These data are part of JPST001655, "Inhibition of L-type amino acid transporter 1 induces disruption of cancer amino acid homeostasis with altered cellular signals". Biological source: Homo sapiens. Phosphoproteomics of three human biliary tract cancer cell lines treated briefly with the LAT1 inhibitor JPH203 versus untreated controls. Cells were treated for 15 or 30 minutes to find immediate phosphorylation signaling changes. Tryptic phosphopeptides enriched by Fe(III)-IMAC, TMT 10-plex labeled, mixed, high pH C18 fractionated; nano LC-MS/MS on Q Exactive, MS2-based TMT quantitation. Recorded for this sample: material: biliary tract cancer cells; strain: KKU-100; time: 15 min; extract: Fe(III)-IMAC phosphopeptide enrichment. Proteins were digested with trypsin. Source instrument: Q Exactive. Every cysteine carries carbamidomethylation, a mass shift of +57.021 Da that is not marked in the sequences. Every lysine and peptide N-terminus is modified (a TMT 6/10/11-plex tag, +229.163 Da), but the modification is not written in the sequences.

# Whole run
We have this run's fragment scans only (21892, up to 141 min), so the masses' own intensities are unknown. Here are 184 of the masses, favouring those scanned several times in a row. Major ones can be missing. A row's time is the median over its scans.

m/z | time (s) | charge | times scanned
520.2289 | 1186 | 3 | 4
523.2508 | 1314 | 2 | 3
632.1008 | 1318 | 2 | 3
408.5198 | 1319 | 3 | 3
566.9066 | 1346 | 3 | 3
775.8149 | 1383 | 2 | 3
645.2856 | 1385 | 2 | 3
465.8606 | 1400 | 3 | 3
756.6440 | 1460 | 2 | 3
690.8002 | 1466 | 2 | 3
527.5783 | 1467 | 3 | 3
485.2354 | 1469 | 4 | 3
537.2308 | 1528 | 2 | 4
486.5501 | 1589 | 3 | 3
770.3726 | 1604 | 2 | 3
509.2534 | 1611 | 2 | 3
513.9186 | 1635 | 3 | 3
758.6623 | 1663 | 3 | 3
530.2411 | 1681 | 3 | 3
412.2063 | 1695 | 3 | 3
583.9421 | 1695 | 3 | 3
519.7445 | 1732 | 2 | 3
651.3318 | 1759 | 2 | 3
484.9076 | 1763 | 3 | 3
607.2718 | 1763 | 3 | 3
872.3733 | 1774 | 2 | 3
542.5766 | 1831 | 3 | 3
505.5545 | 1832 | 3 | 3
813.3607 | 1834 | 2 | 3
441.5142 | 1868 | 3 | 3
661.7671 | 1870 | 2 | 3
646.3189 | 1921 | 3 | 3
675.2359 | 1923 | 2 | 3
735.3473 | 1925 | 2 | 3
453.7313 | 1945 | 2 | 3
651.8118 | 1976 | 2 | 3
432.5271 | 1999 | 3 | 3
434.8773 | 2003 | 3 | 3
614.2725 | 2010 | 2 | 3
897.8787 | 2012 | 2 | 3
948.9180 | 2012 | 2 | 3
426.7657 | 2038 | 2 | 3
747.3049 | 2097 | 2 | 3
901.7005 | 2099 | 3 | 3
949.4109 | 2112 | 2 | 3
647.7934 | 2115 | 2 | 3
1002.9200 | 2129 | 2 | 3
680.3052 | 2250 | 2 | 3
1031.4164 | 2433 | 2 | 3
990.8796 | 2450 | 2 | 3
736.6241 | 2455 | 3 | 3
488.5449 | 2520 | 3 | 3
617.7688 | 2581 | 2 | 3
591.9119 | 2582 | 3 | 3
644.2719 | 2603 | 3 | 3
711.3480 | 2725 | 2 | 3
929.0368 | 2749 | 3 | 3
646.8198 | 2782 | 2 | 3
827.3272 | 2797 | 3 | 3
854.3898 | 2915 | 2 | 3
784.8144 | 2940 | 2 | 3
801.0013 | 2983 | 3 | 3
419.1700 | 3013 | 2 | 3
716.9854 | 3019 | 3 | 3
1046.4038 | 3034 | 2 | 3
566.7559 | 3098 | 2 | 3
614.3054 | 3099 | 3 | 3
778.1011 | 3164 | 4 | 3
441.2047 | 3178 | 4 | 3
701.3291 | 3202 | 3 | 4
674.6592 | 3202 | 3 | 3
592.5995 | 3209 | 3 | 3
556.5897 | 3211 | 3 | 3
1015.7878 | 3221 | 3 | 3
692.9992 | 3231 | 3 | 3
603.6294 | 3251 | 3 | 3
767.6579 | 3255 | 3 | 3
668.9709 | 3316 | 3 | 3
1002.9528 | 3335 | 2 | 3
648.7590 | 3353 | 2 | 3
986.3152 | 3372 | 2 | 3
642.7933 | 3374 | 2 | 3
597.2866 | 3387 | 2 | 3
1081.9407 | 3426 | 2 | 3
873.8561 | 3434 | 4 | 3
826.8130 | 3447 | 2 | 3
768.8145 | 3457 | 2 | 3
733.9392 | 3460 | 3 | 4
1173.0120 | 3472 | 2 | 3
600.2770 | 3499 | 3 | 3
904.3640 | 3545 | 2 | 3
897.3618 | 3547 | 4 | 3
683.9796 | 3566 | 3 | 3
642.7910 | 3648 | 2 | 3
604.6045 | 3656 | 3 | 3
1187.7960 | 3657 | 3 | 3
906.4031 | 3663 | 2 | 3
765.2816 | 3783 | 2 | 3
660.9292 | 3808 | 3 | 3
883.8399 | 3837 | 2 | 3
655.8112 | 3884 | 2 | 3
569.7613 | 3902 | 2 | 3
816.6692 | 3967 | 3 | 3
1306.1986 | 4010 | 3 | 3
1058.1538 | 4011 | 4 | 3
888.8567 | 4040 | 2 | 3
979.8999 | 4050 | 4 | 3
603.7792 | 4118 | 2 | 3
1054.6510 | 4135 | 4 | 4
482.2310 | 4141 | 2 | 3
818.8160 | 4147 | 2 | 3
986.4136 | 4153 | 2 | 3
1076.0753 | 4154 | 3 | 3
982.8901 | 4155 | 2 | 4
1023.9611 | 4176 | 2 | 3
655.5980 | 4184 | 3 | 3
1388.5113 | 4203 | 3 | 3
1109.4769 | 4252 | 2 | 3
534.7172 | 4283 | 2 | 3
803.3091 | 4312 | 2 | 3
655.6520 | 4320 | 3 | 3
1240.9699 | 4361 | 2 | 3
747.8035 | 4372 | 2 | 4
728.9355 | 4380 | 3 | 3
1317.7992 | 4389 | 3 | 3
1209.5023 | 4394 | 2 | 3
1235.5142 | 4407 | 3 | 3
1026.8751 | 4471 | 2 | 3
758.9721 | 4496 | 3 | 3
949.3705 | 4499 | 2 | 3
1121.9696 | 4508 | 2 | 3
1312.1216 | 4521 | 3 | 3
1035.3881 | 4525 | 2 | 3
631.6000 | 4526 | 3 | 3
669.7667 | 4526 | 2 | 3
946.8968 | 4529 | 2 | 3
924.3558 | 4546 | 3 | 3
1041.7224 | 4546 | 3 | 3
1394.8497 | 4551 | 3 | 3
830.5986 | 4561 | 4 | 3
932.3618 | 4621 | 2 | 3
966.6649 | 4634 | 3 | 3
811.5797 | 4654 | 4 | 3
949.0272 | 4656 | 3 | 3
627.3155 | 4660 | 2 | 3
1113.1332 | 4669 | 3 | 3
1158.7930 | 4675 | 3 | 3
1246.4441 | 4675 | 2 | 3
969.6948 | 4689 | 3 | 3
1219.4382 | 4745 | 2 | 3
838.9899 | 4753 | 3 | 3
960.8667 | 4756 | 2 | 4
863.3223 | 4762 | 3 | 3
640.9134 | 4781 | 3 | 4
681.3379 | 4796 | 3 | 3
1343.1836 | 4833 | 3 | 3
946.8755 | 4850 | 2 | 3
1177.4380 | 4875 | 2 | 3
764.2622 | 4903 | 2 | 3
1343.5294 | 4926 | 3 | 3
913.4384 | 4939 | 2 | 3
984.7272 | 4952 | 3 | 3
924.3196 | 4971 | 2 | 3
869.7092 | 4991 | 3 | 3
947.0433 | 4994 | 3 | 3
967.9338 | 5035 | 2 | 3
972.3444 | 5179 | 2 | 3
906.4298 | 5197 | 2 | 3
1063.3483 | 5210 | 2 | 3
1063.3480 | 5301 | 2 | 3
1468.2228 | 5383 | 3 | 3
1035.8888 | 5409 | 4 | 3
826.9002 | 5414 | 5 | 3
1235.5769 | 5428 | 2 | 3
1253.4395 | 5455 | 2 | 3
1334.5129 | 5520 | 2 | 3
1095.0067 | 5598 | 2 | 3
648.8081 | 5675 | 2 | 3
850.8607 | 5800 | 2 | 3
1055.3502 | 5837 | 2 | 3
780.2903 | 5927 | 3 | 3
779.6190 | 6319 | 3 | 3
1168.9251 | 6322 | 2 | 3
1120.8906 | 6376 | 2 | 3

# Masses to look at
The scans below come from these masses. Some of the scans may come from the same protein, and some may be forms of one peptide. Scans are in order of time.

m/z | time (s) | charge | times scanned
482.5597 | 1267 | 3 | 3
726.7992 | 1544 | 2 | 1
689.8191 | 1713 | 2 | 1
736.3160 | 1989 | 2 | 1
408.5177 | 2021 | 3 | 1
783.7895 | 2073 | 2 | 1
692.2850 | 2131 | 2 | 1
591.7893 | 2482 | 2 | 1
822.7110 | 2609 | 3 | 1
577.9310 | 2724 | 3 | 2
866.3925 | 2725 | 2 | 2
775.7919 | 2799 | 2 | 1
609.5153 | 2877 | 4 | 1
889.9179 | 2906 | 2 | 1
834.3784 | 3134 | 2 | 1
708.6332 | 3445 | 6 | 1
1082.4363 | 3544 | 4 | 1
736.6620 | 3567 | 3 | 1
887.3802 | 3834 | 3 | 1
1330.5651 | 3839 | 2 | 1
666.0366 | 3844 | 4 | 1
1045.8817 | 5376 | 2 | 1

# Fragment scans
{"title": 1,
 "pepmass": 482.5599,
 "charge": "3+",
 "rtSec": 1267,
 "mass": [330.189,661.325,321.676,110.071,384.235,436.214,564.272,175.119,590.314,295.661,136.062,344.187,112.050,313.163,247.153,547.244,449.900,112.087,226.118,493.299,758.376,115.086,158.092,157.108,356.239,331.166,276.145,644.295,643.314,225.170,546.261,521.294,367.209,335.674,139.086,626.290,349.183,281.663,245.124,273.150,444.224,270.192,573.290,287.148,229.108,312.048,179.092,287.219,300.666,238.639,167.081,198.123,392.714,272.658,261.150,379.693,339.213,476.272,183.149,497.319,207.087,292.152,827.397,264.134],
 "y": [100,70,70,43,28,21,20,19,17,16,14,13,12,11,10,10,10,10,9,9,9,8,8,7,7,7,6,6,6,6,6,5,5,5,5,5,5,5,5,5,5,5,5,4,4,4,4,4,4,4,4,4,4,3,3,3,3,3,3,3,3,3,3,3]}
Candidates, best first: {"S[Phospho]YQPPQSSSR": "99%"}
From: Roundabout homolog 1 (ROBO1, Q9Y6N7)
Fragment matches: 175.119 = y1; 349.183 = y3; 436.214 = y4; 564.272 = y5; 661.325 = y6; 331.166 = y6^2; 758.376 = y7; 379.693 = y7^2; 157.108 = y1-18; 158.092 = y1-17; 245.124 = y2-17; 546.261 = y5-18; 547.244 = y5-17; 643.314 = y6-18; 644.295 = y6-17; 590.314 = b3-98; 449.900 = precursor-98^3; 112.087 = immonium R-17

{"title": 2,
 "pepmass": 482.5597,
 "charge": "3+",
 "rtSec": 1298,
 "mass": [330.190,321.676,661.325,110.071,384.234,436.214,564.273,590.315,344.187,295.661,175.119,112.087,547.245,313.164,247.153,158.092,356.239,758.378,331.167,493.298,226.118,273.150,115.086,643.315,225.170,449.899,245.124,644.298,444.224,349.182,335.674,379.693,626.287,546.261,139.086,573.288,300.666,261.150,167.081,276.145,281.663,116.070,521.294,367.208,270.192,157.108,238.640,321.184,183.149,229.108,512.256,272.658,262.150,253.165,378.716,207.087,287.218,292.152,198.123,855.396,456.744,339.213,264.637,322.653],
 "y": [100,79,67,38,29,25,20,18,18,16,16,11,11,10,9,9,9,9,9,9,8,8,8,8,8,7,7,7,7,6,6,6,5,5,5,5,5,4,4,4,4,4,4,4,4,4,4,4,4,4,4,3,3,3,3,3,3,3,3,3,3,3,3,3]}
The same precursor as scan 1. Shared peaks include scan 1's y1, y3, y4, y5, y6, y6^2, y7 and y7^2.
Candidates, best first: {"S[Phospho]YQPPQSSSR": "99%"}
From: Roundabout homolog 1 (ROBO1, Q9Y6N7)
Fragment matches: 175.119 = y1; 262.150 = y2; 349.182 = y3; 436.214 = y4; 564.273 = y5; 661.325 = y6; 331.167 = y6^2; 758.378 = y7; 379.693 = y7^2; 157.108 = y1-18; 158.092 = y1-17; 245.124 = y2-17; 546.261 = y5-18; 547.245 = y5-17; 643.315 = y6-18; 644.298 = y6-17; 322.653 = y6-17^2; 590.315 = b3-98; 449.899 = precursor-98^3; 112.087 = immonium R-17

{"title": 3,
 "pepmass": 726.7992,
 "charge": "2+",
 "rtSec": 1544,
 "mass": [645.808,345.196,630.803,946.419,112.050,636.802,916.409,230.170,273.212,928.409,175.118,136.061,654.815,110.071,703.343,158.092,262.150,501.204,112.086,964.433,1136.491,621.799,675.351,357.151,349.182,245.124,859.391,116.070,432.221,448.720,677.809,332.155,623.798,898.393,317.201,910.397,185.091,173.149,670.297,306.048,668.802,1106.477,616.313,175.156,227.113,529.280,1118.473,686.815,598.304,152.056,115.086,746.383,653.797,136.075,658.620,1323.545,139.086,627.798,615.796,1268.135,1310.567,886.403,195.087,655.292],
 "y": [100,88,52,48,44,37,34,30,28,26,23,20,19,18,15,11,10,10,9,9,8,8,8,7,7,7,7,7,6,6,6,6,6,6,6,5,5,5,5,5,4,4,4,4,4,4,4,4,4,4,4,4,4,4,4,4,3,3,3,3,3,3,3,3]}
Candidates, best first: {"DPSSSS[Phospho]SM[Oxidation]SSR": "50%", "DPSSSSS[Phospho]M[Oxidation]SSR": "45%"}
Too few site-determining ions to place the modification firmly.
From: Roundabout homolog 1 (ROBO1, Q9Y6N7)
Fragment matches for the leading candidate: 175.118 = y1; 262.150 = y2; 349.182 = y3; 345.196 = b1; 529.280 = b3; 616.313 = b4; 703.343 = b5; 158.092 = y1-17; 245.124 = y2-17; 332.155 = y3-17; 432.221 = y4-64; 598.304 = b4-18; 859.391 = b7-98; 317.201 = a1; 675.351 = a5; 677.809 = precursor-98^2; 112.086 = immonium R-17; 230.170 = intact tag

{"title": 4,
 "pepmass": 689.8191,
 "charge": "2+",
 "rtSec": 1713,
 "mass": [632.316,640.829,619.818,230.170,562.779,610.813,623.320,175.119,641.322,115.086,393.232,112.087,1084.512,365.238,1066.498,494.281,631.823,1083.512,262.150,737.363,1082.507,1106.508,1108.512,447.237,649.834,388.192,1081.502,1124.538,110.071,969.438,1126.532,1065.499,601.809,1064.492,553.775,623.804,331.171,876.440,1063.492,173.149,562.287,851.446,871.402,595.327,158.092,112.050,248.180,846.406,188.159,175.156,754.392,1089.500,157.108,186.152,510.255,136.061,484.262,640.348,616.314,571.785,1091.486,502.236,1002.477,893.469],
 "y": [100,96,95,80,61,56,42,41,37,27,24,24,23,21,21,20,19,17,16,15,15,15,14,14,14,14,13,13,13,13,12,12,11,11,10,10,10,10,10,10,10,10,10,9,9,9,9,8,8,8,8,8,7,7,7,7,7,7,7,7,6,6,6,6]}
Candidates, best first: {"YTENRGS[Phospho]SR": "85%", "YTENRGSS[Phospho]R": "10%"}
Too few site-determining ions to place the modification firmly.
From: ATP-dependent RNA helicase DDX42 (DDX42, Q86XP3)
Fragment matches for the leading candidate: 175.119 = y1; 262.150 = y2; 393.232 = b1; 494.281 = b2; 623.320 = b3; 737.363 = b4; 893.469 = b5; 447.237 = b5^2; 157.108 = y1-18; 158.092 = y1-17; 331.171 = y3-98; 388.192 = y4-98; 876.440 = b5-17; 510.255 = b7-98^2; 553.775 = b8-98^2; 365.238 = a1; 595.327 = a3; 640.829 = precursor-98^2; 112.087 = immonium R-17; 230.170 = intact tag

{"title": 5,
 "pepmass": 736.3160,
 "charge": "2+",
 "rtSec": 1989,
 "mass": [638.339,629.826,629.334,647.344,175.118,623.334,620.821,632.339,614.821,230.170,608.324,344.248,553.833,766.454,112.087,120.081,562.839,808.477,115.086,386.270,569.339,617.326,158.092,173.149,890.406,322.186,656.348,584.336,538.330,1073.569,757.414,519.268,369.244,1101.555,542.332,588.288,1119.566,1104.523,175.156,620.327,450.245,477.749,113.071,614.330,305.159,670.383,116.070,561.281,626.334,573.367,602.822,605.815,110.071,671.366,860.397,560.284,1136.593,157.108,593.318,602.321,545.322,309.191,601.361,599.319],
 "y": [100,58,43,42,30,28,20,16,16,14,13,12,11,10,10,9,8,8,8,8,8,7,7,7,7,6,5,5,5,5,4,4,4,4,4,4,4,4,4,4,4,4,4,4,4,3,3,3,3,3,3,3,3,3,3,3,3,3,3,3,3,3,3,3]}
Candidates, best first: {"RSQSS[Phospho]S[Phospho]QFR": "85%"}
From: Serine/threonine-protein phosphatase 2A 56 kDa regulatory subunit epsilon isoform (PPP2R5E, Q16537)
Fragment matches: 175.118 = y1; 322.186 = y2; 450.245 = y3; 386.270 = b1; 601.361 = b3; 157.108 = y1-18; 158.092 = y1-17; 305.159 = y2-17; 519.268 = y4-98; 584.336 = b3-17; 670.383 = b4-18; 671.366 = b4-17; 757.414 = b5-98; 573.367 = a3; 112.087 = immonium R-17; 120.081 = immonium F; 230.170 = intact tag

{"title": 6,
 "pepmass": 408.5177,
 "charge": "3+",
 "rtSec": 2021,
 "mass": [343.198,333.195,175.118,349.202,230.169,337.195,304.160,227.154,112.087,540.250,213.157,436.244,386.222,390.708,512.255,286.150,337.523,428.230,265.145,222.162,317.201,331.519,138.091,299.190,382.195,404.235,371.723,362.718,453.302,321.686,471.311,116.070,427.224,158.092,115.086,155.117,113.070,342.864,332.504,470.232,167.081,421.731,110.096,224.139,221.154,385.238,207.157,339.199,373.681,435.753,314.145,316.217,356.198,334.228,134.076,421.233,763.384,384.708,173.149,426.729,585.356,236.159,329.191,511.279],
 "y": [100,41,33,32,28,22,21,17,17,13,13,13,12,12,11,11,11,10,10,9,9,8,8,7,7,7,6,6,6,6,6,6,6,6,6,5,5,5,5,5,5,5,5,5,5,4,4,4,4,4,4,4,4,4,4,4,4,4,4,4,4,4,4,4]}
Candidates, best first: no reliable match

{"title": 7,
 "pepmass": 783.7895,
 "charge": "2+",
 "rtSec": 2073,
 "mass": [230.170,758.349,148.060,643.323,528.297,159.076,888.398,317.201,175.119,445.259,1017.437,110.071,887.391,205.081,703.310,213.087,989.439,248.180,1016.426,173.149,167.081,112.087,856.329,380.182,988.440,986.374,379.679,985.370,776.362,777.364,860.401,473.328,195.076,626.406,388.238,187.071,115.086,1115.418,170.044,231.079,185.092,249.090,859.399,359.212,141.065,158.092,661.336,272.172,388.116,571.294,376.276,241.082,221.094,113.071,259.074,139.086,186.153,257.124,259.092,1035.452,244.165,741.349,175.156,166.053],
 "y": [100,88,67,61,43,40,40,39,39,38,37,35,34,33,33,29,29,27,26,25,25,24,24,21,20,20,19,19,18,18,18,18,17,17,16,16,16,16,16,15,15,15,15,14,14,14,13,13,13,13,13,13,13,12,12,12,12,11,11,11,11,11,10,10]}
Candidates, best first: {"SQT[Phospho]DDEEM[Oxidation]TGE": "99%"}
From: KxDL motif-containing protein 1 (KXD1, Q9BQD3)
Fragment matches: 148.060 = y1; 205.081 = y2; 317.201 = b1; 445.259 = b2; 856.329 = b5; 985.370 = b6; 187.071 = y2-18; 528.297 = b3-98; 643.323 = b4-98; 758.349 = b5-98; 887.391 = b6-98; 1016.426 = b7-98; 230.170 = intact tag; 986.374 = b6 iso1

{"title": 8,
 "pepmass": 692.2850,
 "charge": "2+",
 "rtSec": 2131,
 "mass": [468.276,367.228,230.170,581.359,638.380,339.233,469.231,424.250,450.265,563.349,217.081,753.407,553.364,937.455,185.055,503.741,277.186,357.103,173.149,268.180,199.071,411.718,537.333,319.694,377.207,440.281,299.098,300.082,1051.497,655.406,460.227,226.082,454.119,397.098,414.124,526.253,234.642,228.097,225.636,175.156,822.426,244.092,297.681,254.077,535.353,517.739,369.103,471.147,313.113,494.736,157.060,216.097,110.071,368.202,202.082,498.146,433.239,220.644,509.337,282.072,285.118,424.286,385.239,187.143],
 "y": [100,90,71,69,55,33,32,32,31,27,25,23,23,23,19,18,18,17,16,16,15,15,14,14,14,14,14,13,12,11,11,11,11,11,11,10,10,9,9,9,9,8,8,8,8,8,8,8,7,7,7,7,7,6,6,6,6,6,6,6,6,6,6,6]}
Candidates, best first: {"HTLGDS[Phospho]DNES": "99%"}
From: Ferritin heavy chain (FTH1, P02794)
Fragment matches: 367.228 = b1; 468.276 = b2; 581.359 = b3; 638.380 = b4; 753.407 = b5; 377.207 = b5^2; 217.081 = y2-18; 450.265 = b2-18; 563.349 = b3-18; 368.202 = b5-18^2; 822.426 = b6-98; 411.718 = b6-98^2; 937.455 = b7-98; 469.231 = b7-98^2; 1051.497 = b8-98; 526.253 = b8-98^2; 339.233 = a1; 440.281 = a2; 553.364 = a3; 216.097 = internal-NE-28; 226.082 = internal-NE-18; 244.092 = internal-NE; 110.071 = immonium H; 230.170 = intact tag

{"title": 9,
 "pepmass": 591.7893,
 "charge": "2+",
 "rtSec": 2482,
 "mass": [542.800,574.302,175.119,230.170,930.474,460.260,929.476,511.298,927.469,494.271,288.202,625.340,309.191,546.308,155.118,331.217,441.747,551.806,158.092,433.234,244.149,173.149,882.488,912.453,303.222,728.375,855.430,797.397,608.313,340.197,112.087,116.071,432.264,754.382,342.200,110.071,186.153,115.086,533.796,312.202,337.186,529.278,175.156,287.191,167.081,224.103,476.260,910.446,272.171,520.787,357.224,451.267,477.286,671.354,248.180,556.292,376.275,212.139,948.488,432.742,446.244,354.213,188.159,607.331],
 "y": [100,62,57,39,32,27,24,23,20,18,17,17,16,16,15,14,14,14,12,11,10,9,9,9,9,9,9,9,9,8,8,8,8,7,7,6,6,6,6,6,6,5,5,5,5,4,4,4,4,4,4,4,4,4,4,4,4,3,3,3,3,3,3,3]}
Candidates, best first: {"TENPGS[Phospho]IR": "99%"}
From: Tuftelin (TUFT1, Q9NNX1)
Fragment matches: 175.119 = y1; 288.202 = y2; 331.217 = b1; 460.260 = b2; 574.302 = b3; 671.354 = b4; 728.375 = b5; 158.092 = y1-17; 357.224 = y3-98; 511.298 = y5-98; 625.340 = y6-98; 754.382 = y7-98; 556.292 = b3-18; 797.397 = b6-98; 303.222 = a1; 432.264 = a2; 546.308 = a3; 542.800 = precursor-98^2; 112.087 = immonium R-17; 230.170 = intact tag

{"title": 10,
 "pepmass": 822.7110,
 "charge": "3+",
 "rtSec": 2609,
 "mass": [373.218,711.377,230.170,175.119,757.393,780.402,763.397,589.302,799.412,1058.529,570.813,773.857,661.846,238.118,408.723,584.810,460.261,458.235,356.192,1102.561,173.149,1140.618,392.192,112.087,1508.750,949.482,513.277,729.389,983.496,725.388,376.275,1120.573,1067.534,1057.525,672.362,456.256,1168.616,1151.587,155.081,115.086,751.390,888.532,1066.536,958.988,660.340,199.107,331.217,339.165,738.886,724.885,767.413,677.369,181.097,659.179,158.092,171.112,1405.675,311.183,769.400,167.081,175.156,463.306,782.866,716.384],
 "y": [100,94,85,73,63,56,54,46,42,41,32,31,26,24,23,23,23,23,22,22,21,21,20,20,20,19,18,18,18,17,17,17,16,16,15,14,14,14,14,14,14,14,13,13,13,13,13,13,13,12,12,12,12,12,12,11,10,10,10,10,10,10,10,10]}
Candidates, best first: {"TEEARPSPAPGPGT[Phospho]PTGT[Phospho]PTR": "98%"}
From: TBC1 domain family member 10B (TBC1D10B, Q4KMP7)
Fragment matches: 175.119 = y1; 373.218 = y3; 331.217 = b1; 460.261 = b2; 589.302 = b3; 660.340 = b4; 408.723 = b5^2; 1168.616 = b9; 584.810 = b9^2; 661.846 = b11^2; 738.886 = b13^2; 158.092 = y1-17; 356.192 = y3-17; 456.256 = y4-98; 513.277 = y5-98; 711.377 = y7-98; 799.412 = b5-17; 983.496 = b7-17; 1151.587 = b9-17; 780.402 = b14-98^2; 1140.618 = a9; 155.081 = internal-PG; 171.112 = internal-PT-28; 181.097 = internal-PT-18; 199.107 = internal-PT; 112.087 = immonium R-17; 230.170 = intact tag

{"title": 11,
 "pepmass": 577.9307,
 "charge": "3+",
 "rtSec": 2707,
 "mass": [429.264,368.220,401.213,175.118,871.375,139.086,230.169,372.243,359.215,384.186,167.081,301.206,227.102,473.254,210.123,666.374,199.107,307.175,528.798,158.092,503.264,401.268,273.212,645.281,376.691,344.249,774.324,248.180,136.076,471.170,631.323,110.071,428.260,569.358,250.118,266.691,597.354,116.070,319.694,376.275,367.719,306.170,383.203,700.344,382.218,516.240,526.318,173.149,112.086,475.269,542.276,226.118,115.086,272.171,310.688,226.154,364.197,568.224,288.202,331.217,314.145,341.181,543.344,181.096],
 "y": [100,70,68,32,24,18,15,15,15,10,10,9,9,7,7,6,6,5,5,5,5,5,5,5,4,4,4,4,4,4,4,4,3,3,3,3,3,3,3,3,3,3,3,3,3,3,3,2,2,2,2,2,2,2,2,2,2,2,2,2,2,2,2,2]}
Candidates, best first: {"AAGPAS[Phospho]PPEEDPER": "99%"}
From: Zinc finger protein 512B (ZNF512B, Q96KM6)
Fragment matches: 175.118 = y1; 401.213 = y3; 516.240 = y4; 645.281 = y5; 774.324 = y6; 871.375 = y7; 301.206 = b1; 372.243 = b2; 429.264 = b3; 526.318 = b4; 597.354 = b5; 158.092 = y1-17; 383.203 = y3-18; 384.186 = y3-17; 666.374 = b6-98; 273.212 = a1; 344.249 = a2; 401.268 = a3; 569.358 = a5; 199.107 = internal-PE-28; 226.118 = internal-AGP; 227.102 = internal-PE; 471.170 = internal-PEED; 568.224 = internal-PPEED; 112.086 = immonium R-17; 230.169 = intact tag

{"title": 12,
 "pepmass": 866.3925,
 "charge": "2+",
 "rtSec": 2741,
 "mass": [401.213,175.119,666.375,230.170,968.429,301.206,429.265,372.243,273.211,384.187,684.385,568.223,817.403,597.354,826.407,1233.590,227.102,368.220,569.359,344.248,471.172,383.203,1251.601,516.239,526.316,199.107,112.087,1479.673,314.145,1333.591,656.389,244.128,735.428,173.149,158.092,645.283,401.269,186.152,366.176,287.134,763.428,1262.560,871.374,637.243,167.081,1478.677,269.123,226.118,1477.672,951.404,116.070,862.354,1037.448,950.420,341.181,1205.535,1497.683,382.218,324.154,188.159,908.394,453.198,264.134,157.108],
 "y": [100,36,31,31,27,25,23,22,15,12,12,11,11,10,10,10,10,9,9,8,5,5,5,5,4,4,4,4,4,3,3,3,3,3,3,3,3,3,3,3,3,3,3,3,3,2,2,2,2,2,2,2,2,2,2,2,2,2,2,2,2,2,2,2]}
The same neutral mass as scan 11, in a different charge state. The peaks in common include scan 11's b3, b4, b5, y1, y3, y4, y5 and y7.
Candidates, best first: {"AAGPAS[Phospho]PPEEDPER": "99%"}
From: Zinc finger protein 512B (ZNF512B, Q96KM6)
Fragment matches: 175.119 = y1; 401.213 = y3; 516.239 = y4; 645.283 = y5; 871.374 = y7; 968.429 = y8; 568.223 = y9^2; 301.206 = b1; 372.243 = b2; 429.265 = b3; 526.316 = b4; 597.354 = b5; 157.108 = y1-18; 158.092 = y1-17; 287.134 = y2-17; 383.203 = y3-18; 384.187 = y3-17; 950.420 = y8-18; 951.404 = y8-17; 1037.448 = y9-98; 1205.535 = y11-98; 1262.560 = y12-98; 1333.591 = y13-98; 666.375 = b6-98; 763.428 = b7-98; 1233.590 = b11-98; 273.211 = a1; 344.248 = a2; 401.269 = a3; 569.359 = a5; 817.403 = precursor-98^2; 199.107 = internal-PE-28; 226.118 = internal-AGP; 227.102 = internal-PE; 324.154 = internal-PPE; 453.198 = internal-PPEE; 471.172 = internal-PEED; 112.087 = immonium R-17; 230.170 = intact tag

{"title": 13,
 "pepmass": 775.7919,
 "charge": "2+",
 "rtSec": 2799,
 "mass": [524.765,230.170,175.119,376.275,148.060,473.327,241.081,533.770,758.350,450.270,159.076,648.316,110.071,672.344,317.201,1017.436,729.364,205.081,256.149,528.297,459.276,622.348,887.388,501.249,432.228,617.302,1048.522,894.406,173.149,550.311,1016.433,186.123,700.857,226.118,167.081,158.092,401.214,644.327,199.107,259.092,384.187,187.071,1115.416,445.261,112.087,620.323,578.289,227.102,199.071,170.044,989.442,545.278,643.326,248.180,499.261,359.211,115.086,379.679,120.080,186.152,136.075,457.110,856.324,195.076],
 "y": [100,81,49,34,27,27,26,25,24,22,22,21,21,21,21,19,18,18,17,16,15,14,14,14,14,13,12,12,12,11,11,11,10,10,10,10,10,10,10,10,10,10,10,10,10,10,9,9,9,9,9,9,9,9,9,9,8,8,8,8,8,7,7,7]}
Compared with scan 7, this peptide measures about 16.00 Da lighter. Recurring here: scan 7's b1, b2, b5, y1 and y2.
Candidates, best first: {"SQT[Phospho]DDEEMTGE": "99%"}
From: KxDL motif-containing protein 1 (KXD1, Q9BQD3)
Fragment matches: 148.060 = y1; 205.081 = y2; 317.201 = b1; 445.261 = b2; 856.324 = b5; 187.071 = y2-18; 528.297 = b3-98; 643.326 = b4-98; 758.350 = b5-98; 887.388 = b6-98; 1016.433 = b7-98; 230.170 = intact tag

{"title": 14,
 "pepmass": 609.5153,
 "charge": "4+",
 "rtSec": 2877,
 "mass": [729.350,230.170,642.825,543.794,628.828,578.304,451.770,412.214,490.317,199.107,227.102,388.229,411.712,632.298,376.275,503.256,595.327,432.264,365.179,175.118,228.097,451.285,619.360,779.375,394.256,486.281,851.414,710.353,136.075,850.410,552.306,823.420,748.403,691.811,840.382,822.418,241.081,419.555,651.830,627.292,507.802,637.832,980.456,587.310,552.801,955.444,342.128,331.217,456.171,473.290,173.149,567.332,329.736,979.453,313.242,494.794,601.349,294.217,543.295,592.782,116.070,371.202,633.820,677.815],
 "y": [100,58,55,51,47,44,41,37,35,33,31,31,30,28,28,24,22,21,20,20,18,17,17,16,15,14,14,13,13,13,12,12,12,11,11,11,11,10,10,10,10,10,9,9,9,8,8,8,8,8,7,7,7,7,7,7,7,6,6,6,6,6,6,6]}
Candidates, best first: {"KAEDS[Phospho]DS[Phospho]EPEPEDNVR": "99%"}
From: 5'-3' exoribonuclease 2 (XRN2, Q9H0D6)
Fragment matches: 175.118 = y1; 388.229 = y3; 503.256 = y4; 632.298 = y5; 729.350 = y6; 365.179 = y6^2; 955.444 = y8; 294.217 = b1^2; 329.736 = b2^2; 394.256 = b3^2; 451.770 = b4^2; 592.782 = b6^2; 371.202 = y3-17; 840.382 = y7-18; 486.281 = b5-98^2; 543.794 = b6-98^2; 627.292 = b7-98^2; 691.811 = b8-98^2; 342.128 = internal-PED; 456.171 = internal-PEDN; 230.170 = intact tag

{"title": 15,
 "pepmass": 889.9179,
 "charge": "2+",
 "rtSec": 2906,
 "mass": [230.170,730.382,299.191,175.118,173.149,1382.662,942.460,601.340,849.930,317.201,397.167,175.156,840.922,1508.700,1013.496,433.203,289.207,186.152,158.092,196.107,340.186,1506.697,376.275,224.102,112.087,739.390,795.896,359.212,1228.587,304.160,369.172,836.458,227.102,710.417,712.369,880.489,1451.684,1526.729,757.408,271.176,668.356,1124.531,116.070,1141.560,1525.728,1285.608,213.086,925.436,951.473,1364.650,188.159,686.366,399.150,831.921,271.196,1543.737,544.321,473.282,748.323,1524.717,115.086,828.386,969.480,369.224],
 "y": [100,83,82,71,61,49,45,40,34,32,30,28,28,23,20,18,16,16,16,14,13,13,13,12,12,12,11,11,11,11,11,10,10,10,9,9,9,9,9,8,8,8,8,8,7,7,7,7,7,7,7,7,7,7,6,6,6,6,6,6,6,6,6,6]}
Candidates, best first: {"S[Phospho]PGSQAPDEGAGGALR": "99%"}
From: Zinc finger protein GLI4 (GLI4, P10075)
Fragment matches: 175.118 = y1; 473.282 = y5; 544.321 = y6; 601.340 = y7; 730.382 = y8; 942.460 = y10; 1013.496 = y11; 1141.560 = y12; 1228.587 = y13; 1285.608 = y14; 1382.662 = y15; 397.167 = b1; 158.092 = y1-17; 271.176 = y2-17; 712.369 = y8-18; 828.386 = y9-17; 925.436 = y10-17; 1124.531 = y12-17; 1364.650 = y15-18; 668.356 = b5-98; 748.323 = b5-18; 739.390 = b6-98; 951.473 = b8-98; 369.172 = a1; 840.922 = precursor-98^2; 213.086 = internal-PD; 399.150 = internal-PDEG; 112.087 = immonium R-17; 230.170 = intact tag

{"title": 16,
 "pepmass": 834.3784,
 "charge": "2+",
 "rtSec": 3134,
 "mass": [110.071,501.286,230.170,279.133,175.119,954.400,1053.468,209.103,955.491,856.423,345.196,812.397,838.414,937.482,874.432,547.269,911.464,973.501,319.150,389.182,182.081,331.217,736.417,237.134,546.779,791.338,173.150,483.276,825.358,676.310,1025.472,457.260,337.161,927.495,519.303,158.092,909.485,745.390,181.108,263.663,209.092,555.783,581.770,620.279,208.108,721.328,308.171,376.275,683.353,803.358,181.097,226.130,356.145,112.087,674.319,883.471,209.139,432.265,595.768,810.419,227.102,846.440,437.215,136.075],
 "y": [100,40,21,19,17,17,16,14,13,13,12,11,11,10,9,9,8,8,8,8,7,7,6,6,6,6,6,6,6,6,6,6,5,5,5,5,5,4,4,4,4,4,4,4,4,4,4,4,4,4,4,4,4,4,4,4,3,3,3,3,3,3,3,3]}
Candidates, best first: {"TTS[Phospho]PEEVHAQPY": "99%"}
From: Ubiquitin carboxyl-terminal hydrolase 11 (USP11, P51784)
Fragment matches: 182.081 = y1; 279.133 = y2; 331.217 = b1; 432.265 = b2; 825.358 = b5; 954.400 = b6; 1053.468 = b7; 595.768 = b8^2; 389.182 = y3-18; 620.279 = y11-98^2; 501.286 = b3-98; 856.423 = b6-98; 955.491 = b7-98; 546.779 = b8-98^2; 1025.472 = a7; 181.108 = internal-HA-28; 209.092 = internal-PE-18; 209.103 = internal-HA; 209.139 = internal-VH-28; 227.102 = internal-PE; 237.134 = internal-VH; 308.171 = internal-VHA; 337.161 = internal-HAQ; 356.145 = internal-PEE; 437.215 = internal-EVHA; 110.071 = immonium H; 136.075 = immonium Y; 230.170 = intact tag

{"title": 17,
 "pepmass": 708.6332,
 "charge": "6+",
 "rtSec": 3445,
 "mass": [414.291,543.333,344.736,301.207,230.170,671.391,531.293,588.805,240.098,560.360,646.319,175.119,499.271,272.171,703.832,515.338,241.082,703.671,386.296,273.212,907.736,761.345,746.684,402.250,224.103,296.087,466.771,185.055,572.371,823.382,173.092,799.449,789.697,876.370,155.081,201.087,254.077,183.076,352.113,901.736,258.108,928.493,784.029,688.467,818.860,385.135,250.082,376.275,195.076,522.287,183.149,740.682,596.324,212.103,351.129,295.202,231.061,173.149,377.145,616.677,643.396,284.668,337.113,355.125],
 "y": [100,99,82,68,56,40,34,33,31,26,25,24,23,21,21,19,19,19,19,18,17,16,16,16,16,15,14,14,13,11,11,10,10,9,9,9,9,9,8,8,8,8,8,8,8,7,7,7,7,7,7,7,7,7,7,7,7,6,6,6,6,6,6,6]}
Candidates, best first: {"ALEQQEAES[Phospho]DS[Phospho]SDTEEKDDDDDDEEDVGKR": "25%", "ALEQQEAES[Phospho]DSS[Phospho]DTEEKDDDDDDEEDVGKR": "25%", "ALEQQEAESDS[Phospho]S[Phospho]DTEEKDDDDDDEEDVGKR": "15%", "ALEQQEAES[Phospho]DSSDT[Phospho]EEKDDDDDDEEDVGKR": "15%"}
Too few site-determining ions to place the modification firmly.
From: Protein MAK16 homolog (MAK16, Q9BXY0), if the peptide is right
Fragment matches for the leading candidate: 175.119 = y1; 295.202 = y3^2; 688.467 = y4; 344.736 = y4^2; 402.250 = y5^2; 466.771 = y6^2; 531.293 = y7^2; 588.805 = y8^2; 646.319 = y9^2; 703.832 = y10^2; 761.345 = y11^2; 818.860 = y12^2; 876.370 = y13^2; 703.671 = y14^3; 746.684 = y15^3; 789.697 = y16^3; 823.382 = y17^3; 301.207 = b1; 414.291 = b2; 543.333 = b3; 671.391 = b4; 799.449 = b5; 928.493 = b6; 572.371 = y3-17; 522.287 = y7-18^2; 273.212 = a1; 386.296 = a2; 515.338 = a3; 643.396 = a4; 173.092 = internal-EA-28; 183.076 = internal-EA-18; 201.087 = internal-EA; 231.061 = internal-DD; 240.098 = internal-EQ-18; 258.108 = internal-EQ; 230.170 = intact tag

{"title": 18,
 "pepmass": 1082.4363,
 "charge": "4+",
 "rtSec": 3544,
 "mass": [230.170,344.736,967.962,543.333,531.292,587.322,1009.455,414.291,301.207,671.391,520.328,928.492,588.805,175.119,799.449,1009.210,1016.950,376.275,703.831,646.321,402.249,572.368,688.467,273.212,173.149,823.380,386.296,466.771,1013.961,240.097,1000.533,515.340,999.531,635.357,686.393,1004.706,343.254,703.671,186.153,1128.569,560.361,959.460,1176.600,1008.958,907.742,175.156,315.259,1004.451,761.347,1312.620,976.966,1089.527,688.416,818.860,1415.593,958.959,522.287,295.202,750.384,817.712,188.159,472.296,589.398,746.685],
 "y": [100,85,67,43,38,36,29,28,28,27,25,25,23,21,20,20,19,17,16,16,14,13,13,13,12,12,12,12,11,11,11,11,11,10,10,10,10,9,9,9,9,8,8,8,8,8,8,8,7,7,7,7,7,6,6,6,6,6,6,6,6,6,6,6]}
Candidates, best first: {"ALEQQEAES[Phospho]DS[Phospho]S[Phospho]DTEEKDDDDDDEEDVGKR": "40%", "ALEQQEAES[Phospho]DSS[Phospho]DT[Phospho]EEKDDDDDDEEDVGKR": "20%", "ALEQQEAES[Phospho]DS[Phospho]SDT[Phospho]EEKDDDDDDEEDVGKR": "20%", "ALEQQEAESDS[Phospho]S[Phospho]DT[Phospho]EEKDDDDDDEEDVGKR": "15%"}
Too few site-determining ions to place the modification firmly.
From: Protein MAK16 homolog (MAK16, Q9BXY0)
Fragment matches for the leading candidate: 175.119 = y1; 589.398 = y3; 295.202 = y3^2; 688.467 = y4; 344.736 = y4^2; 402.249 = y5^2; 466.771 = y6^2; 531.292 = y7^2; 1176.600 = y8; 588.805 = y8^2; 646.321 = y9^2; 703.831 = y10^2; 761.347 = y11^2; 818.860 = y12^2; 703.671 = y14^3; 746.685 = y15^3; 823.380 = y17^3; 301.207 = b1; 414.291 = b2; 543.333 = b3; 671.391 = b4; 799.449 = b5; 928.492 = b6; 999.531 = b7; 1128.569 = b8; 572.368 = y3-17; 522.287 = y7-18^2; 1312.620 = b10-98; 273.212 = a1; 386.296 = a2; 515.340 = a3; 230.170 = intact tag; 1000.533 = b7 iso1

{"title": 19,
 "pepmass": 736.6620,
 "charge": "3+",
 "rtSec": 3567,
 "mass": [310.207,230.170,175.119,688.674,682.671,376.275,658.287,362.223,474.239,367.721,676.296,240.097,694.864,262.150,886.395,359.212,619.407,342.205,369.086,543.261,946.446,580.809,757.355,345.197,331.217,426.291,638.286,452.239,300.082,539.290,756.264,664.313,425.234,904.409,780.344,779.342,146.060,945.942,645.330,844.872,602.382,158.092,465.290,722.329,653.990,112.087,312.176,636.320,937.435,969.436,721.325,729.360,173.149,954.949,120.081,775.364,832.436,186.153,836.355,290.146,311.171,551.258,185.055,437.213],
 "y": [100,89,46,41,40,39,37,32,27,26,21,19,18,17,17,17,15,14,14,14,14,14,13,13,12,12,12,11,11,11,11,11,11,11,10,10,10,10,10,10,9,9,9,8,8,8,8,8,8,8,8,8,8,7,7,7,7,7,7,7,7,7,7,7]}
Candidates, best first: {"EDS[Phospho]DVEM[Oxidation]VEDDSRK": "99%"}
From: DNA mismatch repair protein Mlh1 (MLH1, P40692)
Fragment matches: 376.275 = y1; 619.407 = y3; 310.207 = y3^2; 367.721 = y4^2; 425.234 = y5^2; 539.290 = y7^2; 359.212 = b1; 474.239 = b2; 756.264 = b4; 602.382 = y3-17; 832.436 = y5-17; 775.364 = y11-18^2; 543.261 = b3-98; 658.287 = b4-98; 757.355 = b5-98; 886.395 = b6-98; 331.217 = a1; 112.087 = immonium R-17; 230.170 = intact tag

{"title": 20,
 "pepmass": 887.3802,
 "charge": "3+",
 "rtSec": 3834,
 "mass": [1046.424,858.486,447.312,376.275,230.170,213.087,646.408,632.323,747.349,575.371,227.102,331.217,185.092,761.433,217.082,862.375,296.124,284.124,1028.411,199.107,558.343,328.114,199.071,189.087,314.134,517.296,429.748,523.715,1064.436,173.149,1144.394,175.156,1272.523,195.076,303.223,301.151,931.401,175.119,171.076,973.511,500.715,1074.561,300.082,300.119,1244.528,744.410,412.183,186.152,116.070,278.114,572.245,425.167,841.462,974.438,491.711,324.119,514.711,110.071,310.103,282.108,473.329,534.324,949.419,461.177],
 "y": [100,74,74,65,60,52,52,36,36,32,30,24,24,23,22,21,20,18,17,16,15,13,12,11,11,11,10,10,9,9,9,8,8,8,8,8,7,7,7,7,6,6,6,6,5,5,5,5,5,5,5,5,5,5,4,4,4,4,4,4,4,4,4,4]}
Candidates, best first: {"TWDDDS[Phospho]DPESETDPDAQAK": "99%"}
From: F-box/WD repeat-containing protein 9 (FBXW9, Q5XUX1)
Fragment matches: 376.275 = y1; 447.312 = y2; 575.371 = y3; 646.408 = y4; 761.433 = y5; 858.486 = y6; 429.748 = y6^2; 973.511 = y7; 1074.561 = y8; 331.217 = b1; 517.296 = b2; 632.323 = b3; 747.349 = b4; 862.375 = b5; 1144.394 = b7; 558.343 = y3-17; 744.410 = y5-17; 841.462 = y6-17; 931.401 = b6-98; 1046.424 = b7-98; 1272.523 = b9-98; 303.223 = a1; 185.092 = internal-DP-28; 189.087 = internal-ES-28; 199.071 = internal-ES-18; 199.107 = internal-PE-28; 213.087 = internal-DP; 217.082 = internal-ES; 227.102 = internal-PE; 284.124 = internal-PDA; 296.124 = internal-PES-18; 314.134 = internal-PES; 328.114 = internal-DPD; 412.183 = internal-PDAQ; 230.170 = intact tag

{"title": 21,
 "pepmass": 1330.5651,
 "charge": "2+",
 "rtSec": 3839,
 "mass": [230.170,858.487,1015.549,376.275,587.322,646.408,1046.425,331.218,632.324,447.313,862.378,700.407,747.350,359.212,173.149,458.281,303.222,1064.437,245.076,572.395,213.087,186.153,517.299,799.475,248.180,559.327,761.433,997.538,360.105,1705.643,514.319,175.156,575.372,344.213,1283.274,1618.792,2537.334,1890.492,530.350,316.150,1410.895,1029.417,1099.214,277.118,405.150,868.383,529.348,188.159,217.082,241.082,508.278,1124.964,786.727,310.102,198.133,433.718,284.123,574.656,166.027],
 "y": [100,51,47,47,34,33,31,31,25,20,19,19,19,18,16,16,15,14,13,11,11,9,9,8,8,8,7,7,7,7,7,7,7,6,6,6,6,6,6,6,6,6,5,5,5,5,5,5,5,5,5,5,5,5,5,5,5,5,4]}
The same neutral mass as scan 20, in a different charge state and at about the same time. A modification may sit on another residue here, which would move the fragments between the two sites. Recurring here: scan 20's b4, b5, y1, y2, y3, y4, y5 and y6.
Candidates, best first: {"TWDDDSDPES[Phospho]ETDPDAQAK": "60%", "TWDDDSDPESET[Phospho]DPDAQAK": "35%"}
Too few site-determining ions to place the modification firmly.
From: F-box/WD repeat-containing protein 9 (FBXW9, Q5XUX1)
Fragment matches for the leading candidate: 376.275 = y1; 447.313 = y2; 575.372 = y3; 646.408 = y4; 761.433 = y5; 858.487 = y6; 331.218 = b1; 517.299 = b2; 632.324 = b3; 747.350 = b4; 862.378 = b5; 1064.437 = b7; 1046.425 = b7-18; 303.222 = a1; 213.087 = internal-DP; 217.082 = internal-TD; 284.123 = internal-PDA; 230.170 = intact tag

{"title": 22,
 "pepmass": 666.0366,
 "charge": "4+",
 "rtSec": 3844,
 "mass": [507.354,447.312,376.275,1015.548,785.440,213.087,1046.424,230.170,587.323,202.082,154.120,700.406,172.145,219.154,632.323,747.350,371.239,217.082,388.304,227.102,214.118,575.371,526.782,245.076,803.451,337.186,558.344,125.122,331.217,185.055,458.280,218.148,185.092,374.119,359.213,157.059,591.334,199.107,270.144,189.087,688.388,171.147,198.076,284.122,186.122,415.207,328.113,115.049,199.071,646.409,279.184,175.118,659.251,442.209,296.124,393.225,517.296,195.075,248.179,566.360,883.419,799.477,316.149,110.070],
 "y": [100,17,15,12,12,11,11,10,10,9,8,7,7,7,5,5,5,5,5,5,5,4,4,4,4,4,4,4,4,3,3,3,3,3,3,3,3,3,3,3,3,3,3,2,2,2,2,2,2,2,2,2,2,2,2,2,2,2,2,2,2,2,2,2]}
Candidates, best first: {"TWDDDS[Phospho]DPESETDPDAQAK at M+1": "55%", "TWDDDSDPES[Phospho]ETDPDAQAK at M+1": "25%", "TWDDDSDPESET[Phospho]DPDAQAK at M+1": "20%"}
Too few site-determining ions to place the modification firmly.
From: F-box/WD repeat-containing protein 9 (FBXW9, Q5XUX1)
Fragment matches for the leading candidate: 376.275 = y1; 447.312 = y2; 575.371 = y3; 646.409 = y4; 331.217 = b1; 517.296 = b2; 632.323 = b3; 747.350 = b4; 558.344 = y3-17; 1046.424 = b7-98; 230.170 = intact tag

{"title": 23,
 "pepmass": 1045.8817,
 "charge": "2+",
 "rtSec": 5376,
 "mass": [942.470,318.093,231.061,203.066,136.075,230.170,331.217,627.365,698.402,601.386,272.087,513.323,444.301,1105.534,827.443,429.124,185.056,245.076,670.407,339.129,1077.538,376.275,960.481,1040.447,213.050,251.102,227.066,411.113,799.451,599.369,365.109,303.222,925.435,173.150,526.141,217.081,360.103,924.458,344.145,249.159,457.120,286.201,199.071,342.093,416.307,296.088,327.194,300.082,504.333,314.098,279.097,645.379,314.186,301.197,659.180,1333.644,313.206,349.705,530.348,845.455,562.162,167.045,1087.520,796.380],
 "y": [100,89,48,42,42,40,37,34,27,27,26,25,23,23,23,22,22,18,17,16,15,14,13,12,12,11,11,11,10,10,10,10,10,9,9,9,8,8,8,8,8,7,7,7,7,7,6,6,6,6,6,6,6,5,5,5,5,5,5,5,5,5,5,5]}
Candidates, best first: {"TLS[Phospho]NAEDYLDDEDS[Phospho]D": "99%"}
From: Osteoclast-stimulating factor 1 (OSTF1, Q92882)
Fragment matches: 331.217 = b1; 444.301 = b2; 796.380 = b5; 1040.447 = b7; 203.066 = y2-98; 318.093 = y3-98; 562.162 = y5-98; 513.323 = b3-98; 627.365 = b4-98; 698.402 = b5-98; 827.443 = b6-98; 942.470 = b7-98; 1105.534 = b8-98; 1333.644 = b10-98; 303.222 = a1; 416.307 = a2; 217.081 = internal-ED-28; 227.066 = internal-ED-18; 231.061 = internal-DD; 245.076 = internal-ED; 251.102 = internal-DY-28; 279.097 = internal-DY; 342.093 = internal-DDE-18; 344.145 = internal-LDD; 360.103 = internal-DDE; 136.075 = immonium Y; 230.170 = intact tag

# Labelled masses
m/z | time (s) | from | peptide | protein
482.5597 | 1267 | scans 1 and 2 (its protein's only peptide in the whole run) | S[Phospho]YQPPQSSSR | ROBO1 (rests on one peptide)
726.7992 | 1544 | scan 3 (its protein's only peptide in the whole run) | DPSSSS[Phospho]SM[Oxidation]SSR (site uncertain) | ROBO1 (rests on one peptide)
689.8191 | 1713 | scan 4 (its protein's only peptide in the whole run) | YTENRGS[Phospho]SR (site uncertain) | DDX42 (rests on one peptide)
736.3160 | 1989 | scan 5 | RSQSS[Phospho]S[Phospho]QFR | PPP2R5E
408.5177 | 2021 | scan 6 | unknown | -
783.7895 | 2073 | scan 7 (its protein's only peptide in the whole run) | SQT[Phospho]DDEEM[Oxidation]TGE | KXD1 (rests on one peptide)
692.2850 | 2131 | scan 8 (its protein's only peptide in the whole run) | HTLGDS[Phospho]DNES | FTH1 (rests on one peptide)
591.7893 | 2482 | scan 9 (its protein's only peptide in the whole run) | TENPGS[Phospho]IR | TUFT1 (rests on one peptide)
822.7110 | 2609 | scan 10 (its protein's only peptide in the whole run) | TEEARPSPAPGPGT[Phospho]PTGT[Phospho]PTR | TBC1D10B (rests on one peptide)
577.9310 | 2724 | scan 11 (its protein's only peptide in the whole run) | AAGPAS[Phospho]PPEEDPER | ZNF512B (rests on one peptide)
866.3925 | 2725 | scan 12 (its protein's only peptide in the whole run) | AAGPAS[Phospho]PPEEDPER | ZNF512B (rests on one peptide)
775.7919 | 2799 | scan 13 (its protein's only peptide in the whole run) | SQT[Phospho]DDEEMTGE | KXD1 (rests on one peptide)
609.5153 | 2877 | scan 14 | KAEDS[Phospho]DS[Phospho]EPEPEDNVR | XRN2
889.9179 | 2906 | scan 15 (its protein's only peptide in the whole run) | S[Phospho]PGSQAPDEGAGGALR | GLI4 (rests on one peptide)
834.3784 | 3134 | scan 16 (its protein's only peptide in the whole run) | TTS[Phospho]PEEVHAQPY | USP11 (rests on one peptide)
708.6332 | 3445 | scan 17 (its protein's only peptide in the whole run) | ALEQQEAES[Phospho]DS[Phospho]SDTEEKDDDDDDEEDVGKR (only a guess) | MAK16, if the peptide is right (rests on one peptide)
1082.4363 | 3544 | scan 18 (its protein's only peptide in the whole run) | ALEQQEAES[Phospho]DS[Phospho]S[Phospho]DTEEKDDDDDDEEDVGKR (site uncertain) | MAK16 (rests on one peptide)
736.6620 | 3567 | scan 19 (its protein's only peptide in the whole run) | EDS[Phospho]DVEM[Oxidation]VEDDSRK | MLH1 (rests on one peptide)
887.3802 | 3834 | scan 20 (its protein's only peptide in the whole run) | TWDDDS[Phospho]DPESETDPDAQAK | FBXW9 (rests on one peptide)
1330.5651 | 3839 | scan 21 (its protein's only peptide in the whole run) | TWDDDSDPES[Phospho]ETDPDAQAK (site uncertain) | FBXW9 (rests on one peptide)
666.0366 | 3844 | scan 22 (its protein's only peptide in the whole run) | TWDDDS[Phospho]DPESETDPDAQAK at M+1 (site uncertain) | FBXW9 (rests on one peptide)
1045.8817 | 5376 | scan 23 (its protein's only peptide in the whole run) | TLS[Phospho]NAEDYLDDEDS[Phospho]D | OSTF1 (rests on one peptide)

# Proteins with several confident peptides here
- Scans 1, 2 and 3: 2 peptides of Roundabout homolog 1 (ROBO1, Q9Y6N7). These scans cover residues 395-404 and 1600-1610 of its 1651 residues.